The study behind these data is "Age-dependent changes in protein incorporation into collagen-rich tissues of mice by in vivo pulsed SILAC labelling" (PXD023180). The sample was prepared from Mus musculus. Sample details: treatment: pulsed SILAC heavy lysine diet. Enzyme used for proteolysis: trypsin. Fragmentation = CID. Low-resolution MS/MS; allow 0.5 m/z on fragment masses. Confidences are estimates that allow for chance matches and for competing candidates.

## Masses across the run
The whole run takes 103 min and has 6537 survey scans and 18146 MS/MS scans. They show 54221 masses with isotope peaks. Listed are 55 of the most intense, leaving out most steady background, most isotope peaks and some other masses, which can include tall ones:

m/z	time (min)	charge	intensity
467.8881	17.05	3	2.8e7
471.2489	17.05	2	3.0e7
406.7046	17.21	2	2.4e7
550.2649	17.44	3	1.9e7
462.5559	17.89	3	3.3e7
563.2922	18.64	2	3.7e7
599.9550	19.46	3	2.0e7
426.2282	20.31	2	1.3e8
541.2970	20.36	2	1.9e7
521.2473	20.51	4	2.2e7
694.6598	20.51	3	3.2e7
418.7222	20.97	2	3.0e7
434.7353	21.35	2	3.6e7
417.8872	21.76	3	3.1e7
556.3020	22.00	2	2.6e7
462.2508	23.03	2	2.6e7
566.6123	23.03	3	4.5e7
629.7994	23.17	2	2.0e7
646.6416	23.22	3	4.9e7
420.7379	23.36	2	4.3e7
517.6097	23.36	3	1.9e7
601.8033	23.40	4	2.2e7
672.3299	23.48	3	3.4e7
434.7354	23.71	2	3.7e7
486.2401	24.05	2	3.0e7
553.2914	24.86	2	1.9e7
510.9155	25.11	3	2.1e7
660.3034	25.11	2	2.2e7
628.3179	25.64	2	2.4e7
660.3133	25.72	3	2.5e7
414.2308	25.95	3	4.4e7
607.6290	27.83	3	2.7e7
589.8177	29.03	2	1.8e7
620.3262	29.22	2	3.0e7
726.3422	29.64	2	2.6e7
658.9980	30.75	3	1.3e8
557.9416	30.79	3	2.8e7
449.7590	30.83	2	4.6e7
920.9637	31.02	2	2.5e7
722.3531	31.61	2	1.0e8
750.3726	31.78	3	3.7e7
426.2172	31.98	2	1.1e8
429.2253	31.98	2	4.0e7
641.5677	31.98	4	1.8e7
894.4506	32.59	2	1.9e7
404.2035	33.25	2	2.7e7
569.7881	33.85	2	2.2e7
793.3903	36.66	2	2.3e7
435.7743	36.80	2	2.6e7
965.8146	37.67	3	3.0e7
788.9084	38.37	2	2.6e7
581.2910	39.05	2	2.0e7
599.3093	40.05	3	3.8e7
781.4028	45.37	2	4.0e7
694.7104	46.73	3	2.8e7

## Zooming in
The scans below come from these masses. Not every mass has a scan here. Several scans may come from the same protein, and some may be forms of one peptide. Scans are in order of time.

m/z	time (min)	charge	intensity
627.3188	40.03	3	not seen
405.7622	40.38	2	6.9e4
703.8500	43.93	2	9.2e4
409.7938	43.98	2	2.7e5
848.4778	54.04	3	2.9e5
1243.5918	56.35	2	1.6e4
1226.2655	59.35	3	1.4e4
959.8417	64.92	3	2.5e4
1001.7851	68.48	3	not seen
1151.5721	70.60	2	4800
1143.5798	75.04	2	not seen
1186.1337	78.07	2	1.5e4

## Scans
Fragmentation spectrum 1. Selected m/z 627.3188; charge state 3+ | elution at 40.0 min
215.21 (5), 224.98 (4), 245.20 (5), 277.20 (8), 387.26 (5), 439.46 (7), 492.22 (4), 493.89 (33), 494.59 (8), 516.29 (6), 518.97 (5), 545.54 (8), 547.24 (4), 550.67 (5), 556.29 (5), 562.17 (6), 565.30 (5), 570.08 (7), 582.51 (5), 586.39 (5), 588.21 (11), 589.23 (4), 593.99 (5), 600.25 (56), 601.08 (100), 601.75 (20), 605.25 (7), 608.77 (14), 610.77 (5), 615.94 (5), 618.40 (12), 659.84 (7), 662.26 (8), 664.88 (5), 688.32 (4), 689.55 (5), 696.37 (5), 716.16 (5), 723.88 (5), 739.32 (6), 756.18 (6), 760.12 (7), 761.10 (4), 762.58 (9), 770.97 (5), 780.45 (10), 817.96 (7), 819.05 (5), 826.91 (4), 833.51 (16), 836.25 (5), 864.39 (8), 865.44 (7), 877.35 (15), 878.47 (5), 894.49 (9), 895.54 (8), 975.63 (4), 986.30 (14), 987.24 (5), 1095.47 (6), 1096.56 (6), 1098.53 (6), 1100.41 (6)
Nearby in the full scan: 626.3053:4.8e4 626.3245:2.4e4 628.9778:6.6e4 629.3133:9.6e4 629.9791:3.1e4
Match: ITNK[Label:13C(6)]VFANPEDC[Carbamidomethyl]AGFGK[Label:13C(6)]
Chance of being right: 0.99
Lower-ranked matches: none
Marked peaks:
| m/z | ion |
|---|---|
| 986.30 | y9 |
| 493.89 | y9++ |
| 1100.41 | y10 |
| 550.67 | y10++ |
| 586.39 | y11++ |
| 659.84 | y12++ |
| 833.51 | y15++ |
| 215.21 | b2 |
| 562.17 | b5 |
| 780.45 | b7 |
| 894.49 | b8 |
| 618.40 | b11++ |
| 762.58 | b14++ |
| 864.39 | b16++ |
| 877.35 | b8-NH3 |
| 878.47 | b8-NH3 13C |
| 987.24 | y9 13C |

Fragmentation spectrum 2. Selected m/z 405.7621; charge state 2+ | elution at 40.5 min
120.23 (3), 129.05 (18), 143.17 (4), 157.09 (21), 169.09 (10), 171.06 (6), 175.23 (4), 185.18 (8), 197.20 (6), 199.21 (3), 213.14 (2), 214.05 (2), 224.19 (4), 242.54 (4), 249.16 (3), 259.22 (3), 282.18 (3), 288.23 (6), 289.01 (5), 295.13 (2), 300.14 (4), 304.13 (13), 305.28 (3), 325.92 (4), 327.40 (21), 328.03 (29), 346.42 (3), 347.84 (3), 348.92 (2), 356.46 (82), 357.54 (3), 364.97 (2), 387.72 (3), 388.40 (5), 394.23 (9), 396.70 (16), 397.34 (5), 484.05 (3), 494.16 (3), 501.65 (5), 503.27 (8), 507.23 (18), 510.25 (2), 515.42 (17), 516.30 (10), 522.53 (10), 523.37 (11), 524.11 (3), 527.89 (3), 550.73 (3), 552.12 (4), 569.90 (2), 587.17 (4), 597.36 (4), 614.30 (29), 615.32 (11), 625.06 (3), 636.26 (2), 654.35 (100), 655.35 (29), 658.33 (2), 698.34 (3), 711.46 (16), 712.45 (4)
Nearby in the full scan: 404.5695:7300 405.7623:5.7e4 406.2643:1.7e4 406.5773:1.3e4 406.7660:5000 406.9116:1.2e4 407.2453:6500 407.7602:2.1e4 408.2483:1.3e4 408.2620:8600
Match: GVFIVAAK[Label:13C(6)]
Chance of being right: 0.99
Lower-ranked matches: none
Marked peaks:
| m/z | ion |
|---|---|
| 224.19 | y2 |
| 295.13 | y3 |
| 394.23 | y4 |
| 507.23 | y5 |
| 654.35 | y6 |
| 328.03 | y6++ |
| 157.09 | b2 |
| 304.13 | b3 |
| 516.30 | b5 |
| 658.33 | b7 |
| 129.05 | a2 |
| 396.70 | precursor-H2O++ |
| 655.35 | y6 13C |

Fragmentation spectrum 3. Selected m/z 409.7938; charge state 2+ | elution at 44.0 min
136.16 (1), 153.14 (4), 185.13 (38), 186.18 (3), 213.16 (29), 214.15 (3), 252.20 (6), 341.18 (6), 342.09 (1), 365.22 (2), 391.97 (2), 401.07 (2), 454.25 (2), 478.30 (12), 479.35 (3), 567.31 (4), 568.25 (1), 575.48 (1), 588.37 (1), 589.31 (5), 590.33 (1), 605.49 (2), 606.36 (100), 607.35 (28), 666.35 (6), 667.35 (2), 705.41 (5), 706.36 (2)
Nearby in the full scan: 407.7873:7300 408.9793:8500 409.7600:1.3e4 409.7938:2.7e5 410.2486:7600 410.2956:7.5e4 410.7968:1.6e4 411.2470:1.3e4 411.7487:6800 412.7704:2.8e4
Match: LVQLLVK[Label:13C(6)]
Chance of being right: 0.99
Lower-ranked matches: none
Marked peaks:
| m/z | ion |
|---|---|
| 153.14 | y1 |
| 252.20 | y2 |
| 365.22 | y3 |
| 478.30 | y4 |
| 606.36 | y5 |
| 705.41 | y6 |
| 213.16 | b2 |
| 341.18 | b3 |
| 454.25 | b4 |
| 567.31 | b5 |
| 666.35 | b6 |
| 589.31 | y5-NH3 |
| 185.13 | a2 |
| 479.35 | y4 13C |
| 568.25 | b5 13C |
| 590.33 | y5-NH3 13C |
| 607.35 | y5 13C |
| 667.35 | b6 13C |
| 706.36 | y6 13C |

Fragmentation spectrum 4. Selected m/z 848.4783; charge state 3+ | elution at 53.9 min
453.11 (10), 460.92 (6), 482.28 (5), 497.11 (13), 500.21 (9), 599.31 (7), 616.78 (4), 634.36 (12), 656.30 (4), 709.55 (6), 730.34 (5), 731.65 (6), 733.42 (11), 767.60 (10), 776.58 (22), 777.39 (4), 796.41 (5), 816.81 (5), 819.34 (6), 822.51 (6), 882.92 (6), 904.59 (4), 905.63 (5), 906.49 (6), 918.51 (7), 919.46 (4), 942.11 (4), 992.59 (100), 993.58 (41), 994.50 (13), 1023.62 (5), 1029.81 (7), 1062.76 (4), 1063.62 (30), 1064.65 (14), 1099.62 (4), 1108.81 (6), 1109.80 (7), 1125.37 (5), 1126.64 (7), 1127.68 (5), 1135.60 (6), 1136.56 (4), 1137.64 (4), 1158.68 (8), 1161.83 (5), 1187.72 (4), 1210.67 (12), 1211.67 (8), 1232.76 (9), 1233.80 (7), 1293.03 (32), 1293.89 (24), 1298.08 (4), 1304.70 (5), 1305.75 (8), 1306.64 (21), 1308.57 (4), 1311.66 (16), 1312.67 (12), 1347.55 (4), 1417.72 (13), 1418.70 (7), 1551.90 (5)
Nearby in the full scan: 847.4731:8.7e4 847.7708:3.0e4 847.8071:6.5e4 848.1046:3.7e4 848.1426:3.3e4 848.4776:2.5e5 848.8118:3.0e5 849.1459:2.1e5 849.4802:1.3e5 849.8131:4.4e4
Match: VETGVLK[Label:13C(6)]P[Oxidation]GMVVTFAPVNVTTEVK[Label:13C(6)]
Chance of being right: 0.75
Lower-ranked matches: VETGVLK[Label:13C(6)]PGM[Oxidation]VVTFAPVNVTTEVK[Label:13C(6)] [0.15]
The fragments leave the site open.
Marked peaks, taking the likeliest candidate:
| m/z | ion |
|---|---|
| 482.28 | y4 |
| 796.41 | y7 |
| 992.59 | y9 |
| 497.11 | y9++ |
| 1063.62 | y10 |
| 1210.67 | y11 |
| 1311.66 | y12 |
| 656.30 | y12++ |
| 1029.81 | y19++ |
| 599.31 | b6 |
| 733.42 | b7 |
| 1232.76 | b12 |
| 616.78 | b12++ |
| 1551.90 | b15 |
| 776.58 | b15++ |
| 767.60 | b15-H2O++ |
| 1305.75 | a13 |
| 993.58 | y9 13C |
| 1064.65 | y10 13C |
| 1211.67 | y11 13C |
| 1233.80 | b12 13C |
| 1312.67 | y12 13C |

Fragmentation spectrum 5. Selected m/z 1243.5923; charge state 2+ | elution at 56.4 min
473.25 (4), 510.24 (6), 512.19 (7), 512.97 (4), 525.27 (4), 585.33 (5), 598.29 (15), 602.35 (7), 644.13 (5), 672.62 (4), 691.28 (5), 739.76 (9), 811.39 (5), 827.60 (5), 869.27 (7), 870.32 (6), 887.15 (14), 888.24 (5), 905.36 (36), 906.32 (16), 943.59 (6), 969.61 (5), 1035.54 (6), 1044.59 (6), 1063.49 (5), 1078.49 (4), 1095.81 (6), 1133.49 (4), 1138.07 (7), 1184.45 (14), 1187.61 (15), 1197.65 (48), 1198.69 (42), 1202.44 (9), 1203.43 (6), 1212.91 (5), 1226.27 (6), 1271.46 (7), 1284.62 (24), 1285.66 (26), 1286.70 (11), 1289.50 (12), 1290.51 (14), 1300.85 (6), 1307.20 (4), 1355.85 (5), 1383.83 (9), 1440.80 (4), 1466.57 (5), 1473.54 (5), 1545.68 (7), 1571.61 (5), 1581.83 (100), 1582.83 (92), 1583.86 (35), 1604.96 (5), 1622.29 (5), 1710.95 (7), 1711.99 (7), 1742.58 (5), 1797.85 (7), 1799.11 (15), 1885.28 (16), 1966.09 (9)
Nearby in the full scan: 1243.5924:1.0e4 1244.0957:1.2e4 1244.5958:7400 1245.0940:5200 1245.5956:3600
Match: EEEDVSSEPEASPSADTTILFVK[Label:13C(6)]
Chance of being right: 0.90
Lower-ranked matches: none
Marked peaks:
| m/z | ion |
|---|---|
| 827.60 | y7 |
| 1197.65 | y11 |
| 1284.62 | y12 |
| 1355.85 | y13 |
| 1581.83 | y15 |
| 1710.95 | y16 |
| 1797.85 | y17 |
| 602.35 | b5 |
| 905.36 | b8 |
| 1202.44 | b11 |
| 1289.50 | b12 |
| 1473.54 | b14 |
| 1966.09 | y19-H2O |
| 1184.45 | b11-H2O |
| 1271.46 | b12-H2O |
| 1742.58 | b17-H2O |
| 906.32 | b8 13C |
| 1198.69 | y11 13C |
| 1203.43 | b11 13C |
| 1582.83 | y15 13C |
| 1711.99 | y16 13C |

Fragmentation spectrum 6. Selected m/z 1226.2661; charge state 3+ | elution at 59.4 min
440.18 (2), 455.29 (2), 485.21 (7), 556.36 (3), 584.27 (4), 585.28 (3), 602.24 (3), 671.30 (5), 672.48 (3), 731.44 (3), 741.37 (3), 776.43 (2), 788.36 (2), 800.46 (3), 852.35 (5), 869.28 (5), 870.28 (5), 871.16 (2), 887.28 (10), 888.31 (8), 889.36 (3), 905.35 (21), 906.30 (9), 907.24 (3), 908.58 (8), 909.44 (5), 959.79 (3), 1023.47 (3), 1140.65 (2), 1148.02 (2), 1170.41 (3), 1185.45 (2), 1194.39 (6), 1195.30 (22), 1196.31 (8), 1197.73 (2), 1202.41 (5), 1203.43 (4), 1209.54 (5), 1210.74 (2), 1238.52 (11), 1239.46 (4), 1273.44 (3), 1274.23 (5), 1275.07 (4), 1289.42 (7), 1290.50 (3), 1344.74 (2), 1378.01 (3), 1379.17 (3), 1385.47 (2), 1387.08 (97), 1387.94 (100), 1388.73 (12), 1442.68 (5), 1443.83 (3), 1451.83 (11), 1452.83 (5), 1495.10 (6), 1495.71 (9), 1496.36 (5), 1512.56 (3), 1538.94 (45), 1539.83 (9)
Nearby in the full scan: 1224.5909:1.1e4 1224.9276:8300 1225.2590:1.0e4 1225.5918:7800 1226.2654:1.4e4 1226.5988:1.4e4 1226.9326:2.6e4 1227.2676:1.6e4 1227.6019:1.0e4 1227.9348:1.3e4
Relative to scan 5, this peptide measures about 1190.61 Da heavier. The peaks in common include that scan's b5, b8, b11 and b12.
Match: EEEDVSSEPEASPSADTTILFVK[Label:13C(6)]GEDFPANNIVK[Label:13C(6)]
Chance of being right: 0.90
Lower-ranked matches: none
Marked peaks:
| m/z | ion |
|---|---|
| 1023.47 | y9 |
| 1209.54 | y11 |
| 1238.52 | y23++ |
| 1387.08 | y26++ |
| 602.24 | b5 |
| 905.35 | b8 |
| 1202.41 | b11 |
| 1289.42 | b12 |
| 584.27 | b5-H2O |
| 671.30 | b6-H2O |
| 887.28 | b8-H2O |
| 906.30 | b8 13C |
| 1203.43 | b11 13C |
| 1290.50 | b12 13C |

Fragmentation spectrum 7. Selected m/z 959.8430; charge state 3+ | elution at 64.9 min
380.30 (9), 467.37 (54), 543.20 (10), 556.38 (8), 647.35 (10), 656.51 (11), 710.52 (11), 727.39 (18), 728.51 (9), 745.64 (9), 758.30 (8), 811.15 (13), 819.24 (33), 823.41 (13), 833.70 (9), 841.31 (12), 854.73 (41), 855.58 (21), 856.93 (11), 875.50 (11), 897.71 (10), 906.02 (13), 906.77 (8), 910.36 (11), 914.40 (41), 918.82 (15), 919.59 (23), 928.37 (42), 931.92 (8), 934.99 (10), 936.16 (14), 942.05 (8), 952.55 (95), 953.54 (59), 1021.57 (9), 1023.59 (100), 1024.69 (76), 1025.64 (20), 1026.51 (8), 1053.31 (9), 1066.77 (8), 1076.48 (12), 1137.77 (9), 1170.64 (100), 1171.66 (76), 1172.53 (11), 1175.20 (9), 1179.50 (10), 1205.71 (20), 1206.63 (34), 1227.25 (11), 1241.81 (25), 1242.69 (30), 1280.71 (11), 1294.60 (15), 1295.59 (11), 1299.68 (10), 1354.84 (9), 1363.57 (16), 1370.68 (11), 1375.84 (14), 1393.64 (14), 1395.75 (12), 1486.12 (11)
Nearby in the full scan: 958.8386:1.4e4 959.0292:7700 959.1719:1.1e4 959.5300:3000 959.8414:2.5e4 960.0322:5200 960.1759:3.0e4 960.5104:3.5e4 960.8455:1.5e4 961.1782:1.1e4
Match: AGLSLK[Label:13C(6)]DM[Oxidation]DLIDVNEAFAPQFLSVQK[Label:13C(6)]
Chance of being right: 0.99
Lower-ranked matches: none
Marked peaks:
| m/z | ion |
|---|---|
| 380.30 | y3 |
| 467.37 | y4 |
| 727.39 | y6 |
| 952.55 | y8 |
| 1023.59 | y9 |
| 1170.64 | y10 |
| 1241.81 | y11 |
| 1370.68 | y12 |
| 1179.50 | b11 |
| 1294.60 | b12 |
| 1393.64 | b13 |
| 819.24 | b15++ |
| 854.73 | b16++ |
| 928.37 | b17++ |
| 1076.48 | b20++ |
| 1363.57 | b25++ |
| 745.64 | b14-H2O++ |
| 728.51 | y6 13C |
| 1024.69 | y9 13C |
| 1171.66 | y10 13C |
| 1295.59 | b12 13C |

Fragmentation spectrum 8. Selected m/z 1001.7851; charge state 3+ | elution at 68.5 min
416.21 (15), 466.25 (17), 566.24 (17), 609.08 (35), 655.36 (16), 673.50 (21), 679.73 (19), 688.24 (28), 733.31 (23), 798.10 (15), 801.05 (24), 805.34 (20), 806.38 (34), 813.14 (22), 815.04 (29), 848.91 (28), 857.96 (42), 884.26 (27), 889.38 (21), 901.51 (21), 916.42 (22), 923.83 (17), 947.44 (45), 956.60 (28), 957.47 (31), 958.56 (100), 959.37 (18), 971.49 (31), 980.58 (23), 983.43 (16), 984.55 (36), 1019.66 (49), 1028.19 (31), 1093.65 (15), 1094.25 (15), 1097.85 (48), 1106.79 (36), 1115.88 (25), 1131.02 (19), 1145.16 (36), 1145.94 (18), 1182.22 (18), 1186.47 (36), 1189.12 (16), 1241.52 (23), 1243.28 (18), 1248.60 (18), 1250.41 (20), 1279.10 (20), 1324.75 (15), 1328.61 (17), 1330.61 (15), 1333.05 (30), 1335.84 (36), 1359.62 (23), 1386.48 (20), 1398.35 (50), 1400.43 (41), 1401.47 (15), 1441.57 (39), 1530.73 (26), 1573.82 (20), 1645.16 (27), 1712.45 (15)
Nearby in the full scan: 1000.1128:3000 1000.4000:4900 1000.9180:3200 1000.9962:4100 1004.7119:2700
Match: GYHC[Carbamidomethyl]NRETATTAIGGGGGPGGGGSGAIDEGGGR
Chance of being right: 0.30
Lower-ranked matches: STETPSEKAPSDQWDTKASNSEHEVDK [0.05]; another sequence or form [0.65]
Different peptides fit this precursor.
Marked peaks, taking the likeliest candidate:
| m/z | ion |
|---|---|
| 416.21 | y9++ |
| 679.73 | y17++ |
| 1186.47 | y28++ |
| 1115.88 | b25++ |
| 1386.48 | b31++ |
| 815.04 | b16-H2O++ |
| 889.38 | a7 |

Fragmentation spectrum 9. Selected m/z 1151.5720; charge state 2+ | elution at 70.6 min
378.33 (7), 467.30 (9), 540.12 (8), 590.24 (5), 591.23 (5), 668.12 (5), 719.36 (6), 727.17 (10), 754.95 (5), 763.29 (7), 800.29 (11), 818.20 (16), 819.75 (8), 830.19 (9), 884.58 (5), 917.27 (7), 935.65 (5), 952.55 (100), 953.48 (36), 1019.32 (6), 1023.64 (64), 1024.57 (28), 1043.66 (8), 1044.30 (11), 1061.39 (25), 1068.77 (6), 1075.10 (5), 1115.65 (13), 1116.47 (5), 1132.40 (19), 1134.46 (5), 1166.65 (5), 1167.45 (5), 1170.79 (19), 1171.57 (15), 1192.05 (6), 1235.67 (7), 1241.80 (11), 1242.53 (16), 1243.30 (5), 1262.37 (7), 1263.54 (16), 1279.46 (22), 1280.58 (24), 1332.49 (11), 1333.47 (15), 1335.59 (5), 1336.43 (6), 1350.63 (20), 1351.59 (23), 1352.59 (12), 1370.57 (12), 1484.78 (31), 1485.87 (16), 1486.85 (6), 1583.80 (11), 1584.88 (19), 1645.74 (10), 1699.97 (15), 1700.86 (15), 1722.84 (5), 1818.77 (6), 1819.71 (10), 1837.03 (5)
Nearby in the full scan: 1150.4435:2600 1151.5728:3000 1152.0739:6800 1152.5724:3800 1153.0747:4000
Relative to scan 7, this peptide measures about 575.38 Da lighter. The peaks in common include that scan's y4, y6, y8, y9, y10, y11 and y12. Shifted by that mass: that scan's b12 to 719.36 (b6 here), b13 to 818.20 (b7 here).
Match: DM[Oxidation]DLIDVNEAFAPQFLSVQK[Label:13C(6)]
Chance of being right: 0.99
Lower-ranked matches: none
Marked peaks:
| m/z | ion |
|---|---|
| 467.30 | y4 |
| 727.17 | y6 |
| 952.55 | y8 |
| 1023.64 | y9 |
| 1170.79 | y10 |
| 1241.80 | y11 |
| 1370.57 | y12 |
| 1484.78 | y13 |
| 1583.80 | y14 |
| 719.36 | b6 |
| 818.20 | b7 |
| 1061.39 | b9 |
| 1132.40 | b10 |
| 1279.46 | b11 |
| 1350.63 | b12 |
| 1722.84 | b15 |
| 935.65 | y8-NH3 |
| 800.29 | b7-H2O |
| 1044.30 | b9-NH3 |
| 1262.37 | b11-NH3 |
| 1332.49 | b12-H2O |
| 1333.47 | b12-NH3 |
| 1818.77 | b16-NH3 |
| 953.48 | y8 13C |
| 1024.57 | y9 13C |
| 1485.87 | y13 13C |

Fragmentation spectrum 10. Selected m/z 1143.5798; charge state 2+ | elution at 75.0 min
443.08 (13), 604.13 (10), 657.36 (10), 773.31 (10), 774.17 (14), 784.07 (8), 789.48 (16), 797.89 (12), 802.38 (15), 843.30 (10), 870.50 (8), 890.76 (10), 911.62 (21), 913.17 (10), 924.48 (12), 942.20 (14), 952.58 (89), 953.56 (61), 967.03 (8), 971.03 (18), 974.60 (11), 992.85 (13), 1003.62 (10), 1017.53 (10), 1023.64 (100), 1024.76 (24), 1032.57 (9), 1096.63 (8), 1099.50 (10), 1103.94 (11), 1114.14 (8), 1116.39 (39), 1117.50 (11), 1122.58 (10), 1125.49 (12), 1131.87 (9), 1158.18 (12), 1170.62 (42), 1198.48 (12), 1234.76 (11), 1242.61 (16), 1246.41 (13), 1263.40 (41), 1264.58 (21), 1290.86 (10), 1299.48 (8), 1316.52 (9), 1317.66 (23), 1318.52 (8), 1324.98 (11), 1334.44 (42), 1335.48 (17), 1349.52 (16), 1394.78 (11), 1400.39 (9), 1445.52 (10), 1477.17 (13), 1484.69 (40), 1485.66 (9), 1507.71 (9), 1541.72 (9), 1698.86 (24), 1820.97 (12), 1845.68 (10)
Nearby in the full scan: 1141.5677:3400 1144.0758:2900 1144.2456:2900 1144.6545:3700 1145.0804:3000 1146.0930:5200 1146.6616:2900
Compared with scan 9, this peptide measures about 15.98 Da lighter. Recurring here: scan 9's y8, y9, y10 and y13. Shifted by that mass: scan 9's b7 to 802.38, b10 to 1116.39, b11 to 1263.40, b12 to 1334.44.
Match: DMDLIDVNEAFAPQFLSVQK[Label:13C(6)]
Chance of being right: 0.90
Lower-ranked matches: none
Marked peaks:
| m/z | ion |
|---|---|
| 952.58 | y8 |
| 1023.64 | y9 |
| 1170.62 | y10 |
| 1484.69 | y13 |
| 1698.86 | y15 |
| 802.38 | b7 |
| 1116.39 | b10 |
| 1263.40 | b11 |
| 1334.44 | b12 |
| 1099.50 | b10-NH3 |
| 1246.41 | b11-NH3 |
| 1316.52 | b12-H2O |
| 1317.66 | b12-NH3 |
| 1541.72 | b14-H2O |
| 1017.53 | a9 |
| 953.56 | y8 13C |
| 1024.76 | y9 13C |
| 1117.50 | b10 13C |
| 1264.58 | b11 13C |
| 1318.52 | b12-NH3 13C |
| 1335.48 | b12 13C |
| 1485.66 | y13 13C |

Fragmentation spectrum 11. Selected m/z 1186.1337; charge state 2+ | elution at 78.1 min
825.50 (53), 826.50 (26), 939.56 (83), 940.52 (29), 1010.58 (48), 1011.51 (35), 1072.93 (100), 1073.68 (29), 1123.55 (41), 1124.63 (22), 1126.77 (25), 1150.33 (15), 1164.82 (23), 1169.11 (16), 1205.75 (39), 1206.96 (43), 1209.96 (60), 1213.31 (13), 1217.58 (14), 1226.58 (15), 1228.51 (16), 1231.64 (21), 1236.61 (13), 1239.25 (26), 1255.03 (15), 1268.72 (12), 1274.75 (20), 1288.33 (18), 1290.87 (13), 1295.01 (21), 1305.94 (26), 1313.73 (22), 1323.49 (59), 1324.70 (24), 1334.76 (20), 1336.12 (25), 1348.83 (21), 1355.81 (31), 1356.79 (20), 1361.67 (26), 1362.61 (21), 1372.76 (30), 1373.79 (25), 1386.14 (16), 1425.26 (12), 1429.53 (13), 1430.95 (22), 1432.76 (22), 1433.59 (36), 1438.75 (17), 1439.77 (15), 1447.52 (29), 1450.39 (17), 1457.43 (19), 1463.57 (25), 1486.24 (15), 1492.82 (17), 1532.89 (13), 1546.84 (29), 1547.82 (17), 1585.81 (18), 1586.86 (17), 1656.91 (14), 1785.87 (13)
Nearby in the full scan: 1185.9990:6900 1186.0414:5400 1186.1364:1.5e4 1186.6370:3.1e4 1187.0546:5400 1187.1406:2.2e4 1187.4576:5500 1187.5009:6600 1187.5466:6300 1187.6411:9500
Match: GAVPYVQAFDSLLANPVAEYLK[Label:13C(6)]
Chance of being right: 0.90
Lower-ranked matches: none
Marked peaks:
| m/z | ion |
|---|---|
| 825.50 | y7 |
| 939.56 | y8 |
| 1010.58 | y9 |
| 1123.55 | y10 |
| 1236.61 | y11 |
| 1438.75 | y13 |
| 1585.81 | y14 |
| 1656.91 | y15 |
| 1072.93 | y19++ |
| 1361.67 | b13 |
| 1432.76 | b14 |
| 1546.84 | b15 |
| 1231.64 | b12-NH3 |
| 826.50 | y7 13C |
| 940.52 | y8 13C |
| 1011.51 | y9 13C |
| 1124.63 | y10 13C |
| 1362.61 | b13 13C |
| 1439.77 | y13 13C |
| 1547.82 | b15 13C |
| 1586.86 | y14 13C |

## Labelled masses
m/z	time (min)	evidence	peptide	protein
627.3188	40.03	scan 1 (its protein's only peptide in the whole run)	ITNK[Label:13C(6)]VFANPEDC[Carbamidomethyl]AGFGK[Label:13C(6)]	Mgst1 (rests on one peptide)
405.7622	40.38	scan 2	GVFIVAAK[Label:13C(6)]	Acaa2
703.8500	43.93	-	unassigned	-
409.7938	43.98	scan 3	LVQLLVK[Label:13C(6)]	Jup
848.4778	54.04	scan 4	VETGVLK[Label:13C(6)]P[Oxidation]GMVVTFAPVNVTTEVK[Label:13C(6)] (site uncertain)	Eef1a1
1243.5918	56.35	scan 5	EEEDVSSEPEASPSADTTILFVK[Label:13C(6)]	Ssr1
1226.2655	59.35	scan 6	EEEDVSSEPEASPSADTTILFVK[Label:13C(6)]GEDFPANNIVK[Label:13C(6)]	Ssr1
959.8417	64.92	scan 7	AGLSLK[Label:13C(6)]DM[Oxidation]DLIDVNEAFAPQFLSVQK[Label:13C(6)]	Acaa2
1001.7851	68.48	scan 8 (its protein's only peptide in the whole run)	GYHC[Carbamidomethyl]NRETATTAIGGGGGPGGGGSGAIDEGGGR (only a guess)	Asxl1, if the peptide is right (rests on one peptide)
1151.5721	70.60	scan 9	DM[Oxidation]DLIDVNEAFAPQFLSVQK[Label:13C(6)]	Acaa2
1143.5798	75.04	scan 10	DMDLIDVNEAFAPQFLSVQK[Label:13C(6)]	Acaa2
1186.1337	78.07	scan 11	GAVPYVQAFDSLLANPVAEYLK[Label:13C(6)]	Cap1

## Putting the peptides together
- Scans 2, 7, 9 and 10: 3 peptides of 3-ketoacyl-CoA thiolase, mitochondrial (Acaa2, Q8BWT1). These scans cover residues 6-13 and 307-332 of its 397 residues.
- Scans 5 and 6: 2 peptides of Translocon-associated protein subunit alpha (Ssr1, Q9CY50). These scans cover residues 69-102 of its 286 residues.